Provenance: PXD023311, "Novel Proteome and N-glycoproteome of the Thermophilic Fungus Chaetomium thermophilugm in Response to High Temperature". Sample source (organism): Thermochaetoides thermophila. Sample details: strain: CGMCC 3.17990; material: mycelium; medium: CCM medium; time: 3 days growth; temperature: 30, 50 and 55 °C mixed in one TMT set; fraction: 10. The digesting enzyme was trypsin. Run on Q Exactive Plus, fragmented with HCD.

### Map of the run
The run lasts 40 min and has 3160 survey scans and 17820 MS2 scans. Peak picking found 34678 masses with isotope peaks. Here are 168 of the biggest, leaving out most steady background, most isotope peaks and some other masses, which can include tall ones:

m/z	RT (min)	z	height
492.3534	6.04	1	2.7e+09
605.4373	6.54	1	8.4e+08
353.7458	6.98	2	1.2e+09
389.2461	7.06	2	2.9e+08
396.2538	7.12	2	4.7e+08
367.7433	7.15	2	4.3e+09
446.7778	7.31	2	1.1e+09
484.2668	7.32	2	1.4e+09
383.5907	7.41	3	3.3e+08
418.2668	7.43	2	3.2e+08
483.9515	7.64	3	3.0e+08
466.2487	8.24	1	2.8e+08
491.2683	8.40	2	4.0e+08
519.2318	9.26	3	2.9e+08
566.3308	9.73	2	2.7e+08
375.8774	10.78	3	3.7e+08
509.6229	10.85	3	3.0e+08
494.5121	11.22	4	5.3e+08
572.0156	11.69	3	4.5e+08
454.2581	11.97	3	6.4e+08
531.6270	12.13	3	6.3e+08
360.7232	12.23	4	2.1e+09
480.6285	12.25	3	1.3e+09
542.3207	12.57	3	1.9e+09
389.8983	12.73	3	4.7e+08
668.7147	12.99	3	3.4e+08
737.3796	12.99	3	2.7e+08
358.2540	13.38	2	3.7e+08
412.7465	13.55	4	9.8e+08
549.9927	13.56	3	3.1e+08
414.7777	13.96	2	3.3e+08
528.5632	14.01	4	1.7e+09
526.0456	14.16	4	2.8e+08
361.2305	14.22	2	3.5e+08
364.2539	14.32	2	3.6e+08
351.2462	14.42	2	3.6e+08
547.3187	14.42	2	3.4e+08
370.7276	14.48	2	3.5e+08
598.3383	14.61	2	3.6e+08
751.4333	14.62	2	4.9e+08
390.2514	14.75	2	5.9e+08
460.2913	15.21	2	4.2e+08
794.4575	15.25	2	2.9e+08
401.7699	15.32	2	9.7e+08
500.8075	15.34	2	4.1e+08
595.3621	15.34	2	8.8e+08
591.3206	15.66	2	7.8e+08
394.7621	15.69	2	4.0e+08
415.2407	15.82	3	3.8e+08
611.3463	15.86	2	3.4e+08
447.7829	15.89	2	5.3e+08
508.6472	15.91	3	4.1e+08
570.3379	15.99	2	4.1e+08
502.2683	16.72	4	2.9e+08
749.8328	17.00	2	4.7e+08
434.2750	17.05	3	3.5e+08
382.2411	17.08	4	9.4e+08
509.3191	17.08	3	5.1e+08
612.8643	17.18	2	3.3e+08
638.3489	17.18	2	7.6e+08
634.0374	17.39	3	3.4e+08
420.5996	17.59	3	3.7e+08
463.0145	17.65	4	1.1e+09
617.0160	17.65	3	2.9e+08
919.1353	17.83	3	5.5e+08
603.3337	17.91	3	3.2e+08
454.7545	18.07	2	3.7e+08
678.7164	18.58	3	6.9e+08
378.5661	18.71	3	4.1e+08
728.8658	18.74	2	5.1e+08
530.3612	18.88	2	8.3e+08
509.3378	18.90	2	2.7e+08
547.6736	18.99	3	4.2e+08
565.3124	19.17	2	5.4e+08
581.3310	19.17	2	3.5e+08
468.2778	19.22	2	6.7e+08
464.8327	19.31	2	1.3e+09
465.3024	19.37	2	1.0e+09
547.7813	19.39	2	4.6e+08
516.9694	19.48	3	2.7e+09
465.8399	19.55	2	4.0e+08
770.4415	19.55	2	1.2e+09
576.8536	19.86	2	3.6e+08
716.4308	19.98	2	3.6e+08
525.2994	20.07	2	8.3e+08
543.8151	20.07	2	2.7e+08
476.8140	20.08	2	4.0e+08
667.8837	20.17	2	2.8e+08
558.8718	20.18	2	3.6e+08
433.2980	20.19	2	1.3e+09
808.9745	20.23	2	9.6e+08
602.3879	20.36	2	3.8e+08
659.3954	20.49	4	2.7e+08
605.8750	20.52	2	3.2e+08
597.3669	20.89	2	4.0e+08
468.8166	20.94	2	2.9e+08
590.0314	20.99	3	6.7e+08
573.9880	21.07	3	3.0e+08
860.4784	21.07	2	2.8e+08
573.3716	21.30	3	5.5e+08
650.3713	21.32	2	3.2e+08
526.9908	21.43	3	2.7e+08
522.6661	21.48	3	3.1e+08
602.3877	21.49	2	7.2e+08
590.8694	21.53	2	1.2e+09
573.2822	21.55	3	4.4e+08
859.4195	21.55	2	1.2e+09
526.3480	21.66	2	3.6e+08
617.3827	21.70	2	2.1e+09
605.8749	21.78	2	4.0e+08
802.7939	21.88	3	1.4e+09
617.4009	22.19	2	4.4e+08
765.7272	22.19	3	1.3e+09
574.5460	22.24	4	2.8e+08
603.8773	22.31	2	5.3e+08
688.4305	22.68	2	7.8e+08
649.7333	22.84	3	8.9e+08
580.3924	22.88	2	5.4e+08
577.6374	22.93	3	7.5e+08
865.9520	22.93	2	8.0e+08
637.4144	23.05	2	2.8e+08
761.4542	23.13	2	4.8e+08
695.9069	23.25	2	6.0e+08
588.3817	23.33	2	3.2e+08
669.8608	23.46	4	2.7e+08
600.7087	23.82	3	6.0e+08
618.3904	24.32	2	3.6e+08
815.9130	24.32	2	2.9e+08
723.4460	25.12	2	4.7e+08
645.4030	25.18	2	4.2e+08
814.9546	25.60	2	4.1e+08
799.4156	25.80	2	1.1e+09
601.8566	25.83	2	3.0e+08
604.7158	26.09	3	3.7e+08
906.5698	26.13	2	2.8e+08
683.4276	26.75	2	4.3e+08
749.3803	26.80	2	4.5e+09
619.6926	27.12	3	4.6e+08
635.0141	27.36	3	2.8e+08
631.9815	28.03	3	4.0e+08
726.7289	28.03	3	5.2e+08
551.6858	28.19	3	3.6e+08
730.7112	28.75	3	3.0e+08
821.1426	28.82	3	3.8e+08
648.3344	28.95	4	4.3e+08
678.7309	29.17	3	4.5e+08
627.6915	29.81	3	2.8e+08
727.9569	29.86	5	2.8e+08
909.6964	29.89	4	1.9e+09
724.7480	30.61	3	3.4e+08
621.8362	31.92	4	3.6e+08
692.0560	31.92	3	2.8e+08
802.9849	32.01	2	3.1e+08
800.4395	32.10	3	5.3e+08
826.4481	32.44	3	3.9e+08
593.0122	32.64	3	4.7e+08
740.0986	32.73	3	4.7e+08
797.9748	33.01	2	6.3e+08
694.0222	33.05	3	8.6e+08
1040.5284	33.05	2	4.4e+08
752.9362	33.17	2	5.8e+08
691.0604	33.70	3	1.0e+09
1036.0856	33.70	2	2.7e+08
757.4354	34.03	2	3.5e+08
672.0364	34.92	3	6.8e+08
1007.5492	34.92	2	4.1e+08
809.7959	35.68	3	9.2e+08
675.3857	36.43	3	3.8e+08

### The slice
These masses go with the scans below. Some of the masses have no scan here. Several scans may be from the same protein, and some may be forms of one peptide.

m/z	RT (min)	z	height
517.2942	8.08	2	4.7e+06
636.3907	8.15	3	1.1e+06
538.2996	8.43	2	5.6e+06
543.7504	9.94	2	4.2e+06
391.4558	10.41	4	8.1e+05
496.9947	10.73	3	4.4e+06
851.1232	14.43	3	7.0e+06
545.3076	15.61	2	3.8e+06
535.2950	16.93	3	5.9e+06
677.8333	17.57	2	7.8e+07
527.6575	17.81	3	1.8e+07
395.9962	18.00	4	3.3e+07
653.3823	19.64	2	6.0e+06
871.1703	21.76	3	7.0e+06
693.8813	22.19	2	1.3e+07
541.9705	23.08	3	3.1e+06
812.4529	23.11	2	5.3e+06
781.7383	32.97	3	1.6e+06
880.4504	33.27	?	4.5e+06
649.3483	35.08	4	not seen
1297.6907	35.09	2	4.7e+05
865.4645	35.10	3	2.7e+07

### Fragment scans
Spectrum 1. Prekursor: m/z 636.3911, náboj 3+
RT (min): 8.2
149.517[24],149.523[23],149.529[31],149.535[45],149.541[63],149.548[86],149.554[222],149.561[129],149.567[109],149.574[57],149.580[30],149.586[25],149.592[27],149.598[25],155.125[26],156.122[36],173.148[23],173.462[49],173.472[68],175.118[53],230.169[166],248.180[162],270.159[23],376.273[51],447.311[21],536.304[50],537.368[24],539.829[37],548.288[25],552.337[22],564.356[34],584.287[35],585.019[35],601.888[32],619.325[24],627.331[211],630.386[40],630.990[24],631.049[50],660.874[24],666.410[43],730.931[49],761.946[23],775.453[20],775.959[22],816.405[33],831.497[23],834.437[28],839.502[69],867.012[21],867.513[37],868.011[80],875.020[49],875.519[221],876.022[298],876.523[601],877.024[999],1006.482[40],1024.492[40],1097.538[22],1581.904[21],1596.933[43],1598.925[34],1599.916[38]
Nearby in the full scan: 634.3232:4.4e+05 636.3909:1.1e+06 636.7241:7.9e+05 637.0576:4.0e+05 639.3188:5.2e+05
Suggested sequence: [+229.1629]-K[+229.1629]K[+229.1629]EEEEAK[+229.1629]
ID confidence: 90%
Other candidates: n/a
Marked peaks: 376.273 (y1), 447.311 (y2), 834.437 (y5), 660.874 (y7²⁺), 537.368 (b3²⁺), 601.888 (b4²⁺), 666.410 (b5²⁺), 730.931 (b6²⁺), 630.386 (prec-H2O³⁺), 230.169 (tag ion)

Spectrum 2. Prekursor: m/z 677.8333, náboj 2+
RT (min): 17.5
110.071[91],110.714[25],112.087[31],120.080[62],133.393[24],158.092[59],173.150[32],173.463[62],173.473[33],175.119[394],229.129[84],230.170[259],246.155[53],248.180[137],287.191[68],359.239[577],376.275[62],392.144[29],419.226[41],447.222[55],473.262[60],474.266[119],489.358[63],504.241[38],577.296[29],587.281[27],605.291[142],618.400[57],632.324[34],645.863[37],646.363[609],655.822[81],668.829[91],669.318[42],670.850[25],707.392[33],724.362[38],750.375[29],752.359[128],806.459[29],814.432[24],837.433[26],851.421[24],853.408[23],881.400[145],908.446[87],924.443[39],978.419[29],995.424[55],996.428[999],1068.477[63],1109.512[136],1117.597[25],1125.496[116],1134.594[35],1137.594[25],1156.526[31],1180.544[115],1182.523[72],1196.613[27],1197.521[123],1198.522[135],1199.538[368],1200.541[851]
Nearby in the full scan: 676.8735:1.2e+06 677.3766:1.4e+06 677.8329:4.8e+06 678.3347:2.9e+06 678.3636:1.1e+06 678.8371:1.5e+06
Suggested sequence: [+229.1629]-GC[+57.0215]GTFEDIAR
ID confidence: 99%
Other candidates: n/a
Marked peaks: 175.119 (y1), 246.155 (y2), 359.239 (y3), 474.266 (y4), 750.375 (y6), 851.421 (y7), 908.446 (y8), 1068.477 (y9), 287.191 (b1), 447.222 (b2), 504.241 (b3), 605.291 (b4), 752.359 (b5), 881.400 (b6), 996.428 (b7), 1109.512 (b8), 1180.544 (b9), 158.092 (y1-NH3), 229.129 (y2-NH3), 587.281 (b4-H2O), 978.419 (b7-H2O), 419.226 (a2), 577.296 (a4), 724.362 (a5), 853.408 (a6), 668.829 (prec-H2O²⁺), 669.318 (prec-NH3²⁺), 392.144 (FED internal), 112.087 (immonium R-NH3), 120.080 (immonium F), 230.170 (tag ion)

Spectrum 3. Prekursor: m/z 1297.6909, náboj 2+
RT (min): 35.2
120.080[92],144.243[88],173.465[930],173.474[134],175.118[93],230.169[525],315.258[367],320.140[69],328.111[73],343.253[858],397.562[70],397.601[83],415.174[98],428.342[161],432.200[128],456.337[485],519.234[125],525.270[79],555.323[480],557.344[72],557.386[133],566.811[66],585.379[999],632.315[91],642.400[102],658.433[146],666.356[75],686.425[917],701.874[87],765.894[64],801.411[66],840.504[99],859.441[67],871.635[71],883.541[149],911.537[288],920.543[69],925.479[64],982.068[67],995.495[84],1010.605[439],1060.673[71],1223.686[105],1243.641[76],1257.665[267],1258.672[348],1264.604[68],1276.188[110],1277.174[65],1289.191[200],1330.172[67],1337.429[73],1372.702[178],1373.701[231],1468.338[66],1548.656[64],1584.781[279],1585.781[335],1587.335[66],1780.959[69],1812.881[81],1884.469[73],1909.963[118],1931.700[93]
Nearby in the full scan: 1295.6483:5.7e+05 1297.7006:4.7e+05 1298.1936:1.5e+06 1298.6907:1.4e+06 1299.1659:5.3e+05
Suggested sequence: [+229.1629]-LIETPGAVPDDVWLQVLSPC[+57.0215]R
ID confidence: 99%
Other candidates: n/a
Marked peaks: 175.118 (y1), 432.200 (y3), 519.234 (y4), 632.315 (y5), 859.441 (y7), 1257.665 (y10), 1372.702 (y11), 1584.781 (y13), 343.253 (b1), 456.337 (b2), 585.379 (b3), 686.425 (b4), 840.504 (b6), 911.537 (b7), 1010.605 (b8), 415.174 (y3-NH3), 315.258 (a1), 428.342 (a2), 557.386 (a3), 658.433 (a4), 883.541 (a7), 328.111 (PDD internal), 230.169 (tag ion), 1258.672 (y10 iso1), 1373.701 (y11 iso1), 1585.781 (y13 iso1)

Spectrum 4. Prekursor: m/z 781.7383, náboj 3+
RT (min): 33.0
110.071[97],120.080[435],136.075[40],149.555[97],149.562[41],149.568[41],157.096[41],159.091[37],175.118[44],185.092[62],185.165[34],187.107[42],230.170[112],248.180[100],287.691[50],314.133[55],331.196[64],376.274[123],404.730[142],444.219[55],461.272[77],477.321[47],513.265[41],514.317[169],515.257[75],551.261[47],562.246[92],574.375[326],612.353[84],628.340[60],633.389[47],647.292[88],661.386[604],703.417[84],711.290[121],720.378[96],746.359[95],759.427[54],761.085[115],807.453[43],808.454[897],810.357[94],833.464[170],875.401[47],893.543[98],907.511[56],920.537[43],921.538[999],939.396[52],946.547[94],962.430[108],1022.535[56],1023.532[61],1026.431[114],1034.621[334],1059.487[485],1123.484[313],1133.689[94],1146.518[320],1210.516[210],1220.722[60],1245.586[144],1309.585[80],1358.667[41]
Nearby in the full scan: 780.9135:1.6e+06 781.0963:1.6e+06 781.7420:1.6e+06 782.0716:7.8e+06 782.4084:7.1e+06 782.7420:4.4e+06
Suggested sequence: [+229.1629]-VGQFFIIVSPSEVC[+57.0215]TM[+15.9949]AGR
ID confidence: 99%
Other candidates: n/a
Marked peaks: 175.118 (y1), 551.261 (y5), 711.290 (y6), 810.357 (y7), 939.396 (y8), 1026.431 (y9), 1123.484 (y10), 562.246 (y10²⁺), 1210.516 (y11), 1309.585 (y12), 514.317 (b3), 661.386 (b4), 808.454 (b5), 921.538 (b6), 1034.621 (b7), 1133.689 (b8), 1220.722 (b9), 647.292 (y6-CH4SO), 746.359 (y7-CH4SO), 875.401 (y8-CH4SO), 962.430 (y9-CH4SO), 1059.487 (y10-CH4SO), 1146.518 (y11-CH4SO), 1245.586 (y12-CH4SO), 1358.667 (y13-CH4SO), 633.389 (a4), 893.543 (a6), 157.096 (SP-CO internal), 185.092 (SP internal), 187.107 (VS internal), 314.133 (PSE internal), 120.080 (immonium F), 230.170 (tag ion)

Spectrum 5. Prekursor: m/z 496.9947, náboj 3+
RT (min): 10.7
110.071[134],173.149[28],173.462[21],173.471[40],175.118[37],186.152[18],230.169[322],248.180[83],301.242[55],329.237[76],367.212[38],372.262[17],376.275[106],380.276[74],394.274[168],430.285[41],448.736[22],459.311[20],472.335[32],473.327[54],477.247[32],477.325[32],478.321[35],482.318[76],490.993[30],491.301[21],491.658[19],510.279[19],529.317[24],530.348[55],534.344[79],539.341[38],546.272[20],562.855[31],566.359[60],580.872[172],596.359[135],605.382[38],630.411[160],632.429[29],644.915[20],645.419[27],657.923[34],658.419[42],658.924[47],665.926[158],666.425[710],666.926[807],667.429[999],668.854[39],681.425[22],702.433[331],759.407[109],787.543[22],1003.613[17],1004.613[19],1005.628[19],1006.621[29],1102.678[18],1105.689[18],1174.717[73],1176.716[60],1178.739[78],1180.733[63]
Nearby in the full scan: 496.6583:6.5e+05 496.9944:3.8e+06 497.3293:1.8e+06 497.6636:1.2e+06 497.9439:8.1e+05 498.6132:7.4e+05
Suggested sequence: [+229.1629]-VTK[+229.1629]PAGTK[+229.1629]
ID confidence: 99%
Other candidates: n/a
Marked peaks: 376.275 (y1), 477.325 (y2), 534.344 (y3), 605.382 (y4), 702.433 (y5), 530.348 (y6²⁺), 580.872 (y7²⁺), 329.237 (b1), 430.285 (b2), 787.543 (b3), 394.274 (b3²⁺), 478.321 (b5²⁺), 459.311 (y2-H2O), 301.242 (a1), 490.993 (prec-H2O³⁺), 230.169 (tag ion)

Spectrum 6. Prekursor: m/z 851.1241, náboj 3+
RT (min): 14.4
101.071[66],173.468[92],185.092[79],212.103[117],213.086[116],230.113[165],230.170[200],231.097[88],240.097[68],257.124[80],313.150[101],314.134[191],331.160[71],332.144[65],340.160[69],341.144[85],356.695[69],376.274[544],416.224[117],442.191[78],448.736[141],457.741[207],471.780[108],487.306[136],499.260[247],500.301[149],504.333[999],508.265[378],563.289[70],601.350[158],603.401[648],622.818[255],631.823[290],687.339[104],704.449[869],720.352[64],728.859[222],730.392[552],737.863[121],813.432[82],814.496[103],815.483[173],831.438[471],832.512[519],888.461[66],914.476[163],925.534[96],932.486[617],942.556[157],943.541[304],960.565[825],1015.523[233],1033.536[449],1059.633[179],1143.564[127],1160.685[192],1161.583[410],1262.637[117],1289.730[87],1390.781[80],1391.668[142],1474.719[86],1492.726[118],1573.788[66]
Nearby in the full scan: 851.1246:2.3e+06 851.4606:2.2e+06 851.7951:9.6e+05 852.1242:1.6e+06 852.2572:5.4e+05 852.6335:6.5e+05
Suggested sequence: [+229.1629]-AAQTETTTQTETVQQTVQK[+229.1629]
ID confidence: 99%
Other candidates: n/a
Marked peaks: 376.274 (y1), 504.333 (y2), 603.401 (y3), 704.449 (y4), 832.512 (y5), 960.565 (y6), 1059.633 (y7), 1160.685 (y8), 1289.730 (y9), 1390.781 (y10), 500.301 (b3), 601.350 (b4), 730.392 (b5), 831.438 (b6), 932.486 (b7), 1033.536 (b8), 1161.583 (b9), 1262.637 (b10), 1391.668 (b11), 1492.726 (b12), 487.306 (y2-NH3), 814.496 (y5-H2O), 815.483 (y5-NH3), 942.556 (y6-H2O), 943.541 (y6-NH3), 471.780 (y6-H2O²⁺), 813.432 (b6-H2O), 914.476 (b7-H2O), 1015.523 (b8-H2O), 1474.719 (b12-H2O), 1573.788 (b13-H2O), 212.103 (QT-H2O internal), 213.086 (TE-H2O internal), 230.113 (QT internal), 231.097 (TE internal), 257.124 (QQ internal), 313.150 (TTQ-H2O internal), 314.134 (TET-H2O internal), 331.160 (TTQ internal), 332.144 (TET internal), 101.071 (immonium Q), 230.170 (tag ion)

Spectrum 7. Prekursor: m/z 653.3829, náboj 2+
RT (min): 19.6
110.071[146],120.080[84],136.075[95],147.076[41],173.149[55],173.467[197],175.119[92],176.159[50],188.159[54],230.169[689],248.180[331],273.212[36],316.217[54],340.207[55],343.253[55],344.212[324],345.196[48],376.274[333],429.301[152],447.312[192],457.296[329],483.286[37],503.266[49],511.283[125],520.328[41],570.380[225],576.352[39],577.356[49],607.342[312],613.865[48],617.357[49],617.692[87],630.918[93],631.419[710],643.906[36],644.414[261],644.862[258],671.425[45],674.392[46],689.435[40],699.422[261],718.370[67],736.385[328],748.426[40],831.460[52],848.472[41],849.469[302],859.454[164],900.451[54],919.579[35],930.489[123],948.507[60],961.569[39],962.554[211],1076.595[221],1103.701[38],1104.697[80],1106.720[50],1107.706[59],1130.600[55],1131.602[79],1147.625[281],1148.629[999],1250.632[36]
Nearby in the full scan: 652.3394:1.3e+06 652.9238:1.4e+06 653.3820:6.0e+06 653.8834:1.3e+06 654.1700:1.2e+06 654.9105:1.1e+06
Suggested sequence: [+229.1629]-NLLEC[+57.0215]AK[+229.1629]
ID confidence: 99%
Other candidates: n/a
Marked peaks: 376.274 (y1), 447.312 (y2), 607.342 (y3), 736.385 (y4), 849.469 (y5), 962.554 (y6), 344.212 (b1), 457.296 (b2), 570.380 (b3), 699.422 (b4), 859.454 (b5), 930.489 (b6), 718.370 (y4-H2O), 831.460 (y5-H2O), 316.217 (a1), 429.301 (a2), 671.425 (a4), 644.862 (prec-NH3²⁺), 230.169 (tag ion)

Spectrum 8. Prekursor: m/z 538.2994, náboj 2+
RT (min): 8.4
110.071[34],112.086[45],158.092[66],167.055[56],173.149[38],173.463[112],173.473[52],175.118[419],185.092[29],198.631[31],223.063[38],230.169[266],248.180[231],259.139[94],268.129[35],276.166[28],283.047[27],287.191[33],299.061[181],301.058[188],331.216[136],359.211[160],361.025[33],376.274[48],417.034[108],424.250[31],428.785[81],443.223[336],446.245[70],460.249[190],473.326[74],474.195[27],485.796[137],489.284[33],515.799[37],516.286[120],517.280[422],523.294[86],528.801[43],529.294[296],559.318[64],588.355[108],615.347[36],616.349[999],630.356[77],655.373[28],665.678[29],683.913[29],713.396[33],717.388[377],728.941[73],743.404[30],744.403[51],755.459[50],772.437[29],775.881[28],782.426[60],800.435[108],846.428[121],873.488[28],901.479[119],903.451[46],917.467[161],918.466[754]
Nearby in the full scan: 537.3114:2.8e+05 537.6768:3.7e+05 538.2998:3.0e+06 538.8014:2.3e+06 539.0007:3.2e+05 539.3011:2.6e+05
Suggested sequence: [+229.1629]-ESAVPSTR
ID confidence: 99%
Other candidates: n/a
Marked peaks: 175.118 (y1), 276.166 (y2), 460.249 (y4), 559.318 (y5), 630.356 (y6), 717.388 (y7), 359.211 (b1), 446.245 (b2), 517.280 (b3), 616.349 (b4), 713.396 (b5), 800.435 (b6), 901.479 (b7), 158.092 (y1-NH3), 259.139 (y2-NH3), 443.223 (y4-NH3), 782.426 (b6-H2O), 331.216 (a1), 489.284 (a3), 588.355 (a4), 772.437 (a6), 873.488 (a7), 529.294 (prec-H2O²⁺), 185.092 (PS internal), 112.086 (immonium R-NH3), 230.169 (tag ion)

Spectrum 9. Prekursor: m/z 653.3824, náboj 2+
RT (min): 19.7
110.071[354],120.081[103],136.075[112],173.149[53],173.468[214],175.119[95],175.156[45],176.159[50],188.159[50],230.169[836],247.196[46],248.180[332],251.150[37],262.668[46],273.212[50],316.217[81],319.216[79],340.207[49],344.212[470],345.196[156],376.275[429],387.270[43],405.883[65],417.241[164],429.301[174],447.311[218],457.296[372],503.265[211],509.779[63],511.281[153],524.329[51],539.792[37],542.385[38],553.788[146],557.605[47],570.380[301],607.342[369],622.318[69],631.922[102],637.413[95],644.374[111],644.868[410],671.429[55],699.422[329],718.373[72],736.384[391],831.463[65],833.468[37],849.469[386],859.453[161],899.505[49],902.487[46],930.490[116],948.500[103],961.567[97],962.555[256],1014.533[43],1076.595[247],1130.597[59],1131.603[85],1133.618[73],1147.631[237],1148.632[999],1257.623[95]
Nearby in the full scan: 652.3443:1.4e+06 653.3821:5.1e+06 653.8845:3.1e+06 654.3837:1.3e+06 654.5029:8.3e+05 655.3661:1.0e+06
Same precursor as scan 7 and at about the same time. Shared peaks include scan 7's b5, b6, y1, y2, y3, y4, y5 and y6.
Suggested sequence: [+229.1629]-NLLEC[+57.0215]AK[+229.1629]
ID confidence: 99%
Other candidates: n/a
Marked peaks: 376.275 (y1), 447.311 (y2), 607.342 (y3), 736.384 (y4), 849.469 (y5), 962.555 (y6), 344.212 (b1), 457.296 (b2), 570.380 (b3), 699.422 (b4), 859.453 (b5), 930.490 (b6), 718.373 (y4-H2O), 831.463 (y5-H2O), 316.217 (a1), 429.301 (a2), 542.385 (a3), 671.429 (a4), 644.374 (prec-H2O²⁺), 644.868 (prec-NH3²⁺), 230.169 (tag ion)

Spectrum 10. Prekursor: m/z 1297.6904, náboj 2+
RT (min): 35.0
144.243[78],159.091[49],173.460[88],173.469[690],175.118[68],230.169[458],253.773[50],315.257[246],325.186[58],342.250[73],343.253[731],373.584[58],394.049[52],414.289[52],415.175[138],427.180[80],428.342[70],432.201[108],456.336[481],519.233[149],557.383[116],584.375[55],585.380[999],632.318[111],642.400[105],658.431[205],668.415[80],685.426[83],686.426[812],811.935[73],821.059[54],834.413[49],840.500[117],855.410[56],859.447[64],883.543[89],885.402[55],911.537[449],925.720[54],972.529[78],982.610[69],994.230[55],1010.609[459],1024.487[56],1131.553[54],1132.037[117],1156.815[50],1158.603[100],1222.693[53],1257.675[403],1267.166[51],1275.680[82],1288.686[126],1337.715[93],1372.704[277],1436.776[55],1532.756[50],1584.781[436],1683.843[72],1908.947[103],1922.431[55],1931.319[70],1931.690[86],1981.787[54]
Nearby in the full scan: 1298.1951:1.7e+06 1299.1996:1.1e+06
The same precursor as scan 3 and at about the same time. Recurring here: that scan's y1, y3, y4, y5, y7, y10, y11 and y13.
Suggested sequence: [+229.1629]-LIETPGAVPDDVWLQVLSPC[+57.0215]R
ID confidence: 99%
Other candidates: n/a
Marked peaks: 175.118 (y1), 432.201 (y3), 519.233 (y4), 632.318 (y5), 859.447 (y7), 972.529 (y8), 1158.603 (y9), 1257.675 (y10), 1372.704 (y11), 1584.781 (y13), 1683.843 (y14), 1908.947 (y17), 343.253 (b1), 456.336 (b2), 585.380 (b3), 686.426 (b4), 840.500 (b6), 911.537 (b7), 1010.609 (b8), 1222.693 (b10), 1337.715 (b11), 1436.776 (b12), 415.175 (y3-NH3), 668.415 (b4-H2O), 315.257 (a1), 428.342 (a2), 557.383 (a3), 658.431 (a4), 883.543 (a7), 982.610 (a8), 1288.686 (prec-H2O²⁺), 325.186 (PGAV internal), 427.180 (VPDD internal), 159.091 (immonium W), 230.169 (tag ion)

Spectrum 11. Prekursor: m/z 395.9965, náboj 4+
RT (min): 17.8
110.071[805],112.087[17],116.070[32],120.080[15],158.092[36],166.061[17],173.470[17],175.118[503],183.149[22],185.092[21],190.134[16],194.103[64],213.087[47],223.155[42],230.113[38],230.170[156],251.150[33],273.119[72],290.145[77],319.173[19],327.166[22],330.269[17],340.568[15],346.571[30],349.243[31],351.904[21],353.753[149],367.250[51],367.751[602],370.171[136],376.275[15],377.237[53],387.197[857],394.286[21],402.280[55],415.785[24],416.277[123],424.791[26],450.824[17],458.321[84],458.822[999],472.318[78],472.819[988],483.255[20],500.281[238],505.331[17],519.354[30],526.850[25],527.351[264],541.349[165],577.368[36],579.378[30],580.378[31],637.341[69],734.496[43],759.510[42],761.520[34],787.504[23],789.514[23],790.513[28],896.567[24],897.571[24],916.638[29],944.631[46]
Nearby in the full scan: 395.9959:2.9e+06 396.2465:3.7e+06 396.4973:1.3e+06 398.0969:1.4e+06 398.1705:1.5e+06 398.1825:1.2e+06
Suggested sequence: [+229.1629]-FK[+229.1629]PIHLPDR
ID confidence: 99%
Other candidates: n/a
Marked peaks: 175.118 (y1), 290.145 (y2), 387.197 (y3), 194.103 (y3²⁺), 500.281 (y4), 637.341 (y5), 319.173 (y5²⁺), 377.237 (b1), 734.496 (b2), 367.751 (b2²⁺), 416.277 (b3²⁺), 944.631 (b4), 472.819 (b4²⁺), 541.349 (b5²⁺), 158.092 (y1-NH3), 273.119 (y2-NH3), 370.171 (y3-NH3), 483.255 (y4-NH3), 349.243 (a1), 916.638 (a4), 185.092 (PD-CO internal), 213.087 (PD internal), 223.155 (IH-CO internal), 251.150 (IH internal), 110.071 (immonium H), 112.087 (immonium R-NH3), 120.080 (immonium F), 230.170 (tag ion)

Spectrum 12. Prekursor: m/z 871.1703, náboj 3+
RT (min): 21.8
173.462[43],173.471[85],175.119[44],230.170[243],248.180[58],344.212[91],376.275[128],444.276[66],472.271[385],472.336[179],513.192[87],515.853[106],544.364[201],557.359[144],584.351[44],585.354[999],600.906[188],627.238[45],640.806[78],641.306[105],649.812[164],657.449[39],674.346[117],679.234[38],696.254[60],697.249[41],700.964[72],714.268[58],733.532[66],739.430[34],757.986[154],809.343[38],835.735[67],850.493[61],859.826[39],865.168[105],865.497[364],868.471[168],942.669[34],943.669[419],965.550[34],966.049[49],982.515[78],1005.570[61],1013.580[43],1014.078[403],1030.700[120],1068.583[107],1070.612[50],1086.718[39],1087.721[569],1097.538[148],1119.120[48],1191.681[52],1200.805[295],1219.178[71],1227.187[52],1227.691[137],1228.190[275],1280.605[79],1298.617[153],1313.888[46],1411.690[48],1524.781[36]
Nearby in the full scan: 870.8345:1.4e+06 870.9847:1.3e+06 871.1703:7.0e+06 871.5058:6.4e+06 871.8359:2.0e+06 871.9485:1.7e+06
Suggested sequence: [+229.1629]-NQLPGENDNSIIGSPLK[+229.1629]K[+229.1629]
ID confidence: 99%
Other candidates: n/a
Marked peaks: 376.275 (y1), 733.532 (y2), 943.669 (y4), 472.336 (y4²⁺), 1030.700 (y5), 515.853 (y5²⁺), 1087.721 (y6), 544.364 (y6²⁺), 1200.805 (y7), 600.906 (y7²⁺), 1313.888 (y8), 657.449 (y8²⁺), 700.964 (y9²⁺), 757.986 (y10²⁺), 965.550 (y14²⁺), 1014.078 (y15²⁺), 1070.612 (y16²⁺), 344.212 (b1), 472.271 (b2), 585.354 (b3), 739.430 (b5), 868.471 (b6), 982.515 (b7), 1097.538 (b8), 1298.617 (b10), 1411.690 (b11), 1524.781 (b12), 1005.570 (y15-NH3²⁺), 1280.605 (b10-H2O), 444.276 (a2), 557.359 (a3), 865.168 (prec-H2O³⁺), 865.497 (prec-NH3³⁺), 513.192 (PGEND internal), 627.238 (PGENDN internal), 230.170 (tag ion), 966.049 (y14²⁺ iso1)

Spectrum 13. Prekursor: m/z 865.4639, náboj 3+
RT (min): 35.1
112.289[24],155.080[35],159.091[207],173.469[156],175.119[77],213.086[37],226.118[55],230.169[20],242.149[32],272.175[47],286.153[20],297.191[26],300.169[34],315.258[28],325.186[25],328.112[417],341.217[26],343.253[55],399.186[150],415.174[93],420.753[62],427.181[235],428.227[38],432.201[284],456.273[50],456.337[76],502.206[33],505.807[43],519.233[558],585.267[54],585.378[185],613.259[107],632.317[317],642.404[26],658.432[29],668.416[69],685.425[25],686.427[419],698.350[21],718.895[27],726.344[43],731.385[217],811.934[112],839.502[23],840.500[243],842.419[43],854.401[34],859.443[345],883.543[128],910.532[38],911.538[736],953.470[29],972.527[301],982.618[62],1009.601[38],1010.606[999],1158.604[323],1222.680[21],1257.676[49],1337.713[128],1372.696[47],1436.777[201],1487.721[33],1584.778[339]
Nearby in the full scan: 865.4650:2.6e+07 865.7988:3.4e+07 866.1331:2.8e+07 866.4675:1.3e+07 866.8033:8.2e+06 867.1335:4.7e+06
Same neutral mass as scan 3, in a different charge state and at about the same time. Recurring here: that scan's y1, y3, y4, y5, y7, y10, y11 and y13.
Suggested sequence: [+229.1629]-LIETPGAVPDDVWLQVLSPC[+57.0215]R
ID confidence: 99%
Other candidates: n/a
Marked peaks: 175.119 (y1), 432.201 (y3), 519.233 (y4), 632.317 (y5), 731.385 (y6), 859.443 (y7), 972.527 (y8), 1158.604 (y9), 1257.676 (y10), 1372.696 (y11), 1487.721 (y12), 1584.778 (y13), 842.419 (y14²⁺), 343.253 (b1), 456.337 (b2), 585.378 (b3), 686.427 (b4), 840.500 (b6), 911.538 (b7), 1010.606 (b8), 1222.680 (b10), 1337.713 (b11), 1436.777 (b12), 415.174 (y3-NH3), 502.206 (y4-NH3), 668.416 (b4-H2O), 315.258 (a1), 658.432 (a4), 883.543 (a7), 155.080 (PG internal), 213.086 (PD internal), 226.118 (PGA internal), 242.149 (LQ internal), 272.175 (WL-CO internal), 286.153 (VW internal), 300.169 (WL internal), 325.186 (PGAV internal), 328.112 (PDD internal), 341.217 (LQV internal), 427.181 (VPDD internal), 428.227 (WLQ internal), 613.259 (PDDVW internal), 726.344 (PDDVWL internal), 159.091 (immonium W), 230.169 (tag ion)

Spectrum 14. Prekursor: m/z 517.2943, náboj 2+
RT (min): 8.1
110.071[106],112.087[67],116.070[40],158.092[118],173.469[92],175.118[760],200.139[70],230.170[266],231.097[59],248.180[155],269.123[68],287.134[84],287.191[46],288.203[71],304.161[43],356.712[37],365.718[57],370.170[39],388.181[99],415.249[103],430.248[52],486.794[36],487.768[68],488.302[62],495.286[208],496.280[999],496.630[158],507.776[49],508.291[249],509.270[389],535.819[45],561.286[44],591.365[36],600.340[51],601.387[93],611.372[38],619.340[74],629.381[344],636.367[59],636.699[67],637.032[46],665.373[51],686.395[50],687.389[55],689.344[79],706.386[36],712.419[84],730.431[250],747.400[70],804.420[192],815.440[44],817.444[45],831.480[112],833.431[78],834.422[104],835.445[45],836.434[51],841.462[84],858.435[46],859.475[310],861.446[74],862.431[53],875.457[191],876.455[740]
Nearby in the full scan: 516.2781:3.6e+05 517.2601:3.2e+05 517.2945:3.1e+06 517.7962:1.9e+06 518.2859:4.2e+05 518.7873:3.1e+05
Suggested sequence: [+229.1629]-GQTITER
ID confidence: 98%
Other candidates: n/a
Marked peaks: 175.118 (y1), 304.161 (y2), 619.340 (y5), 747.400 (y6), 287.191 (b1), 415.249 (b2), 629.381 (b4), 730.431 (b5), 859.475 (b6), 158.092 (y1-NH3), 287.134 (y2-NH3), 388.181 (y3-NH3), 611.372 (b4-H2O), 712.419 (b5-H2O), 841.462 (b6-H2O), 488.302 (a3), 601.387 (a4), 831.480 (a6), 508.291 (prec-H2O²⁺), 112.087 (immonium R-NH3), 230.170 (tag ion)

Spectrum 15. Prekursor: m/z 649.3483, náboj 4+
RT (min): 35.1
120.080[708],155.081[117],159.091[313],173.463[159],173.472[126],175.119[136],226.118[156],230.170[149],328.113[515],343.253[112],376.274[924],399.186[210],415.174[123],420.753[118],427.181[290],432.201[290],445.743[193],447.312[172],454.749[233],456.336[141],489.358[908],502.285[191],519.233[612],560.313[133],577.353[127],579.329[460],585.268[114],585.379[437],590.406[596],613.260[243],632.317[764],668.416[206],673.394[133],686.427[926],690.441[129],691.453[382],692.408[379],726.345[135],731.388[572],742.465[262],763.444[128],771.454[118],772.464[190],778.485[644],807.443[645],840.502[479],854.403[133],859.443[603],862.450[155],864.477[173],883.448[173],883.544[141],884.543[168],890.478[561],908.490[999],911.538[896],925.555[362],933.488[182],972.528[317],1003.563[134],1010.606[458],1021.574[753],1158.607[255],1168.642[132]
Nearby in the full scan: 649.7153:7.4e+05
Same neutral mass as scan 10, in a different charge state and at about the same time. Recurring here: scan 10's b8, y1, y3, y4, y5, y7, y8 and y9.
Suggested sequence: [+229.1629]-LIETPGAVPDDVWLQVLSPC[+57.0215]R
ID confidence: 99%
Other candidates: n/a
Marked peaks: 175.119 (y1), 432.201 (y3), 519.233 (y4), 632.317 (y5), 731.388 (y6), 859.443 (y7), 972.528 (y8), 1158.607 (y9), 343.253 (b1), 456.336 (b2), 585.379 (b3), 686.427 (b4), 840.502 (b6), 911.538 (b7), 1010.606 (b8), 415.174 (y3-NH3), 668.416 (b4-H2O), 883.544 (a7), 226.118 (PGA internal), 328.113 (PDD internal), 427.181 (VPDD internal), 613.260 (PDDVW internal), 726.345 (PDDVWL internal), 159.091 (immonium W), 230.170 (tag ion)
Looks chimeric with: [+229.1629]-LTSAEMAFTALGYAIR, 3+, precursor 648.69. Ions: 692.408 (y6), 763.444 (y7), 862.450 (b6), 933.488 (b7)

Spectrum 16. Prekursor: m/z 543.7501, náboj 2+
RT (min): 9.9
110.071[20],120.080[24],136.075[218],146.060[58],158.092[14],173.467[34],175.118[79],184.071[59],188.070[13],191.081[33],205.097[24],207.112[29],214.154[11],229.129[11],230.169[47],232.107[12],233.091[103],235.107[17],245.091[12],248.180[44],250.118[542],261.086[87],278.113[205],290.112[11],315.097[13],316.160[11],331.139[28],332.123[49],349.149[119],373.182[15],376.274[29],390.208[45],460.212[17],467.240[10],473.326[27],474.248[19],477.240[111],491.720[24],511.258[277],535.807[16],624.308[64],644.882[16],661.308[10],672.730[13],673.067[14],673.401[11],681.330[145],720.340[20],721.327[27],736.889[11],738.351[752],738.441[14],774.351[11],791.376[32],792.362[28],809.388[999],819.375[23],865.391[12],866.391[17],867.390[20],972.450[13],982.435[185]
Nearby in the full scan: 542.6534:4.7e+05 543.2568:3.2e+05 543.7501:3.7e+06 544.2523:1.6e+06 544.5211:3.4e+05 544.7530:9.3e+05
Suggested sequence: NYAGGFSGSAR
ID confidence: 99%
Other candidates: n/a
Marked peaks: 175.118 (y1), 390.208 (y4), 477.240 (y5), 624.308 (y6), 681.330 (y7), 738.351 (y8), 809.388 (y9), 972.450 (y10), 278.113 (b2), 349.149 (b3), 158.092 (y1-NH3), 229.129 (y2-NH3), 316.160 (y3-NH3), 373.182 (y4-NH3), 460.212 (y5-NH3), 720.340 (y8-H2O), 721.327 (y8-NH3), 791.376 (y9-H2O), 792.362 (y9-NH3), 261.086 (b2-NH3), 331.139 (b3-H2O), 332.123 (b3-NH3), 250.118 (a2), 205.097 (GF internal), 207.112 (YA-CO internal), 235.107 (YA internal), 120.080 (immonium F), 136.075 (immonium Y)

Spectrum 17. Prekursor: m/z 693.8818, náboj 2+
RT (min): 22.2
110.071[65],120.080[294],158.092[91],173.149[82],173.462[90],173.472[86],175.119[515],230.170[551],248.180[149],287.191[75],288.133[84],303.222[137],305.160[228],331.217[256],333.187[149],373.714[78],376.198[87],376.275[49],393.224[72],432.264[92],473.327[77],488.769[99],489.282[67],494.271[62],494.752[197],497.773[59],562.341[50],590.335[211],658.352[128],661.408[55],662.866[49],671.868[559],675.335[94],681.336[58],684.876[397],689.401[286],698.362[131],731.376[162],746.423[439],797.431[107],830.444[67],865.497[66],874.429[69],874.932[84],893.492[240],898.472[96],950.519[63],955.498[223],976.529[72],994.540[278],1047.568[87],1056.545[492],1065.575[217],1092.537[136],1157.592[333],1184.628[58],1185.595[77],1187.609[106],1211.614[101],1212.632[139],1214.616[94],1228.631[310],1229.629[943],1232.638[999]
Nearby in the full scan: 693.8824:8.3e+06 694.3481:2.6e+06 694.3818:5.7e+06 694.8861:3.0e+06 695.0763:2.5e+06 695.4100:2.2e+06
Suggested sequence: [+229.1629]-TTGTVGFTAFR
ID confidence: 99%
Other candidates: n/a
Marked peaks: 175.119 (y1), 393.224 (y3), 494.271 (y4), 698.362 (y6), 797.431 (y7), 898.472 (y8), 955.498 (y9), 1056.545 (y10), 331.217 (b1), 432.264 (b2), 489.282 (b3), 590.335 (b4), 689.401 (b5), 746.423 (b6), 893.492 (b7), 994.540 (b8), 1065.575 (b9), 158.092 (y1-NH3), 305.160 (y2-NH3), 376.198 (y3-NH3), 681.336 (y6-NH3), 976.529 (b8-H2O), 1047.568 (b9-H2O), 303.222 (a1), 562.341 (a4), 661.408 (a5), 865.497 (a7), 684.876 (prec-H2O²⁺), 120.080 (immonium F), 230.170 (tag ion)

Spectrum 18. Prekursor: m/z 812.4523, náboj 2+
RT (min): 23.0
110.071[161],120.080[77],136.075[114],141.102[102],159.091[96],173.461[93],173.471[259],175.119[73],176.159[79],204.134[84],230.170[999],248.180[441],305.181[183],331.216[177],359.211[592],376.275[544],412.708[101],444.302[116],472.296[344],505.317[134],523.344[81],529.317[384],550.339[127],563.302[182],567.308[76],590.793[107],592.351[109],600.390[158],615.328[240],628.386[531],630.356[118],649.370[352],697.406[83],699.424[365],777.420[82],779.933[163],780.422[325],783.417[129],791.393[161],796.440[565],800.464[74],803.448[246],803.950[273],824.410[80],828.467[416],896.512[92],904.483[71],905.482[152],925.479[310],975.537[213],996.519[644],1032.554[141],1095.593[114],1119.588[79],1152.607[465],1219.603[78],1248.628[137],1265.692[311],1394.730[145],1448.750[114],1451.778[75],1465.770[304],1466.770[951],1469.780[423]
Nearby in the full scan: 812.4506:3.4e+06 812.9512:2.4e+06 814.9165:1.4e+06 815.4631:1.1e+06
Suggested sequence: [+229.1629]-ELGVAEFGSEK[+229.1629]
ID confidence: 99%
Other candidates: n/a
Marked peaks: 376.275 (y1), 505.317 (y2), 592.351 (y3), 649.370 (y4), 796.440 (y5), 925.479 (y6), 996.519 (y7), 1095.593 (y8), 1152.607 (y9), 1265.692 (y10), 359.211 (b1), 472.296 (b2), 529.317 (b3), 628.386 (b4), 699.424 (b5), 828.467 (b6), 975.537 (b7), 1032.554 (b8), 1119.588 (b9), 1248.628 (b10), 331.216 (a1), 444.302 (a2), 600.390 (a4), 803.448 (prec-H2O²⁺), 120.080 (immonium F), 230.170 (tag ion), 803.950 (prec-H2O²⁺ iso1)

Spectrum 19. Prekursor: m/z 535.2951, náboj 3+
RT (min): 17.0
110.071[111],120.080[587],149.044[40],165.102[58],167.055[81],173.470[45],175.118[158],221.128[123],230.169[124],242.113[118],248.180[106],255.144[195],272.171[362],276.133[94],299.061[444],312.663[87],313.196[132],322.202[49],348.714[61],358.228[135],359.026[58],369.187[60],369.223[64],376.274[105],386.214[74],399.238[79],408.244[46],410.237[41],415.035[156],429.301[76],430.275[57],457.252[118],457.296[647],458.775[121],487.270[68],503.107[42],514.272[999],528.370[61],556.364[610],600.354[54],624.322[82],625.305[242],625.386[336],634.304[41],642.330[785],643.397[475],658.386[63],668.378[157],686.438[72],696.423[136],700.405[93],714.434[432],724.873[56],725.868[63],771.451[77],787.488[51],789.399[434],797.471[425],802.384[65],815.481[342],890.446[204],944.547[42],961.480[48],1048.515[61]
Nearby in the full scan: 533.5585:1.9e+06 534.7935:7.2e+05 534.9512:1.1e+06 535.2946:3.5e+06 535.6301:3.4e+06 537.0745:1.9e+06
Suggested sequence: [+229.1629]-GAVVSATFQGANPR
ID confidence: 99%
Other candidates: n/a
Marked peaks: 175.118 (y1), 272.171 (y2), 386.214 (y3), 457.252 (y4), 514.272 (y5), 642.330 (y6), 789.399 (y7), 890.446 (y8), 961.480 (y9), 1048.515 (y10), 358.228 (b2), 457.296 (b3), 556.364 (b4), 643.397 (b5), 714.434 (b6), 815.481 (b7), 255.144 (y2-NH3), 369.187 (y3-NH3), 625.305 (y6-NH3), 625.386 (b5-H2O), 696.423 (b6-H2O), 797.471 (b7-H2O), 944.547 (b8-H2O), 429.301 (a3), 528.370 (a4), 686.438 (a6), 787.488 (a7), 276.133 (FQ internal), 120.080 (immonium F), 230.169 (tag ion)

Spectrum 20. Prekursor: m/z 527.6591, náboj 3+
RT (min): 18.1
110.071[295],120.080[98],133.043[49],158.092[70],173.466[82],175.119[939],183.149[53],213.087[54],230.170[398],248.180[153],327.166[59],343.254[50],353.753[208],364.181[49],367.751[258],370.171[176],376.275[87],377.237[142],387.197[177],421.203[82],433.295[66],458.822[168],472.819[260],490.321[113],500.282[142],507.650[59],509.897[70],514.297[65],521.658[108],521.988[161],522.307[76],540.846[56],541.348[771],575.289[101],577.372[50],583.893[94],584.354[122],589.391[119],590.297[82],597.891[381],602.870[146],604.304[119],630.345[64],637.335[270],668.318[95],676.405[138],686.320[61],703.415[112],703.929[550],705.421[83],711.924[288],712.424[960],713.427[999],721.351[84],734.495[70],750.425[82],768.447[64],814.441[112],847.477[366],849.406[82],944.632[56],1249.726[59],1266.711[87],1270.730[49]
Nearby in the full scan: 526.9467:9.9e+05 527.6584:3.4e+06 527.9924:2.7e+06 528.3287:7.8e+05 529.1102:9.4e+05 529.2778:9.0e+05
Same neutral mass as scan 11, in a different charge state and at about the same time. The peaks in common include that scan's b2²⁺, b4, b4²⁺, b5²⁺, y1, y3, y4 and y5.
Suggested sequence: [+229.1629]-FK[+229.1629]PIHLPDR
ID confidence: 99%
Other candidates: n/a
Marked peaks: 175.119 (y1), 387.197 (y3), 500.282 (y4), 637.335 (y5), 750.425 (y6), 847.477 (y7), 602.870 (y8²⁺), 377.237 (b1), 734.495 (b2), 367.751 (b2²⁺), 944.632 (b4), 472.819 (b4²⁺), 541.348 (b5²⁺), 597.891 (b6²⁺), 703.929 (b8²⁺), 158.092 (y1-NH3), 370.171 (y3-NH3), 521.658 (prec-H2O³⁺), 521.988 (prec-NH3³⁺), 213.087 (PD internal), 110.071 (immonium H), 120.080 (immonium F), 230.170 (tag ion)

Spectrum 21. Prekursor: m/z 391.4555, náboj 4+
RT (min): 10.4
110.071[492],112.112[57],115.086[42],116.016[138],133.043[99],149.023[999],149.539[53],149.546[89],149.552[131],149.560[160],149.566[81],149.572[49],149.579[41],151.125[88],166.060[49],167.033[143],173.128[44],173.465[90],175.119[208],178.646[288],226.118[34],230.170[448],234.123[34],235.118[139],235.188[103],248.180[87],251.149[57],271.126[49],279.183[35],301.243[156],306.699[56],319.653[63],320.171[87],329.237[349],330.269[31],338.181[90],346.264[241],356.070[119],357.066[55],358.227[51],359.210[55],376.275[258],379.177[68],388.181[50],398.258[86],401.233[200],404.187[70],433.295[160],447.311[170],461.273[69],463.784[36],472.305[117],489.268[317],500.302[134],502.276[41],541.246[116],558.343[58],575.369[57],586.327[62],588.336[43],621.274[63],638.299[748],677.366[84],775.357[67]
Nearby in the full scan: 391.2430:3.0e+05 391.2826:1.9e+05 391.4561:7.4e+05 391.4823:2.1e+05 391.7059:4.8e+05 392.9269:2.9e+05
Suggested sequence: [+229.1629]-VC[+57.0215]VSLHPHNDR
ID confidence: 99%
Other candidates: n/a
Marked peaks: 175.119 (y1), 404.187 (y3), 541.246 (y4), 271.126 (y4²⁺), 638.299 (y5), 319.653 (y5²⁺), 775.357 (y6), 388.181 (y6²⁺), 329.237 (b1), 489.268 (b2), 588.336 (b3), 621.274 (y5-NH3), 379.177 (y6-H2O²⁺), 301.243 (a1), 461.273 (a2), 320.171 (SLH-H2O internal), 338.181 (SLH internal), 110.071 (immonium H), 133.043 (immonium C(cam)), 230.170 (tag ion)

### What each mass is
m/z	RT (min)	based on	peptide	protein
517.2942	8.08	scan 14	[+229.1629]-GQTITER	ABC1 atypical kinase-like domain-containing protein (G0SGV4)
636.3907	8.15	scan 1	[+229.1629]-K[+229.1629]K[+229.1629]EEEEAK[+229.1629]	LysM domain-containing protein (G0S5W8)
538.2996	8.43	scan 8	[+229.1629]-ESAVPSTR	ABC1 atypical kinase-like domain-containing protein (G0SGV4)
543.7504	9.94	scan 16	NYAGGFSGSAR	LysM domain-containing protein (G0S5W8)
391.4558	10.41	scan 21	[+229.1629]-VC[+57.0215]VSLHPHNDR	2-isopropylmalate synthase (G0S142)
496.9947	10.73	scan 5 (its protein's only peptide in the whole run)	[+229.1629]-VTK[+229.1629]PAGTK[+229.1629]	Putative regulator of chromosome condensation protein (G0S954) (rests on one peptide)
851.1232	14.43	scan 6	[+229.1629]-AAQTETTTQTETVQQTVQK[+229.1629]	ABC1 atypical kinase-like domain-containing protein (G0SGV4)
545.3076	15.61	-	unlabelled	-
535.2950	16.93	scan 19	[+229.1629]-GAVVSATFQGANPR	Neutral ceramidase (G0SA72)
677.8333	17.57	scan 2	[+229.1629]-GC[+57.0215]GTFEDIAR	LysM domain-containing protein (G0S5W8)
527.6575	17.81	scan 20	[+229.1629]-FK[+229.1629]PIHLPDR	2-isopropylmalate synthase (G0S142)
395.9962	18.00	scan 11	[+229.1629]-FK[+229.1629]PIHLPDR	2-isopropylmalate synthase (G0S142)
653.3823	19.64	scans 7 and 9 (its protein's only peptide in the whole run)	[+229.1629]-NLLEC[+57.0215]AK[+229.1629]	Guanine nucleotide-binding protein alpha-3 subunit (G0S3W7) (rests on one peptide)
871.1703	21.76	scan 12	[+229.1629]-NQLPGENDNSIIGSPLK[+229.1629]K[+229.1629]	DUF7918 domain-containing protein (G0SAM4)
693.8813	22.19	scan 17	[+229.1629]-TTGTVGFTAFR	DUF7918 domain-containing protein (G0SAM4)
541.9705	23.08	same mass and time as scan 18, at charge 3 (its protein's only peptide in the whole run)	[+229.1629]-ELGVAEFGSEK[+229.1629]	GCS light chain (G0SD97) (rests on one peptide)
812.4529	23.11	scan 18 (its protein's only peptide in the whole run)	[+229.1629]-ELGVAEFGSEK[+229.1629]	GCS light chain (G0SD97) (rests on one peptide)
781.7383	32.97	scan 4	[+229.1629]-VGQFFIIVSPSEVC[+57.0215]TM[+15.9949]AGR	Neutral ceramidase (G0SA72)
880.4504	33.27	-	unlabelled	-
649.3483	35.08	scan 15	[+229.1629]-LIETPGAVPDDVWLQVLSPC[+57.0215]R	2-isopropylmalate synthase (G0S142)
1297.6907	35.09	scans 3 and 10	[+229.1629]-LIETPGAVPDDVWLQVLSPC[+57.0215]R	2-isopropylmalate synthase (G0S142)
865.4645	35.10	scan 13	[+229.1629]-LIETPGAVPDDVWLQVLSPC[+57.0215]R	2-isopropylmalate synthase (G0S142)

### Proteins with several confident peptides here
- Scans 1, 2 and 16: 3 peptides of LysM domain-containing protein (CTHT_0025200, G0S5W8, Chaetomium thermophilum). These scans cover residues 102-109, 149-159 and 238-247 of its 327 residues.
- Scans 3, 10, 11, 13, 15, 20 and 21: 3 peptides of 2-isopropylmalate synthase (CTHT_0012270, G0S142, Chaetomium thermophilum). These scans cover residues 14-22, 89-109 and 245-255 of its 614 residues.
- Scans 4 and 19: 2 peptides of Neutral ceramidase (CTHT_0041230, G0SA72, Chaetomium thermophilum). These scans cover residues 501-519 and 645-658 of its 751 residues.
- Scans 6, 8 and 14: 3 peptides of ABC1 atypical kinase-like domain-containing protein (CTHT_0067700, G0SGV4, Chaetomium thermophilum). These scans cover residues 103-121, 387-394 and 762-768 of its 827 residues.
- Scans 12 and 17: 2 peptides of DUF7918 domain-containing protein (CTHT_0042800, G0SAM4, Chaetomium thermophilum). These scans cover residues 380-390 and 515-532 of its 606 residues.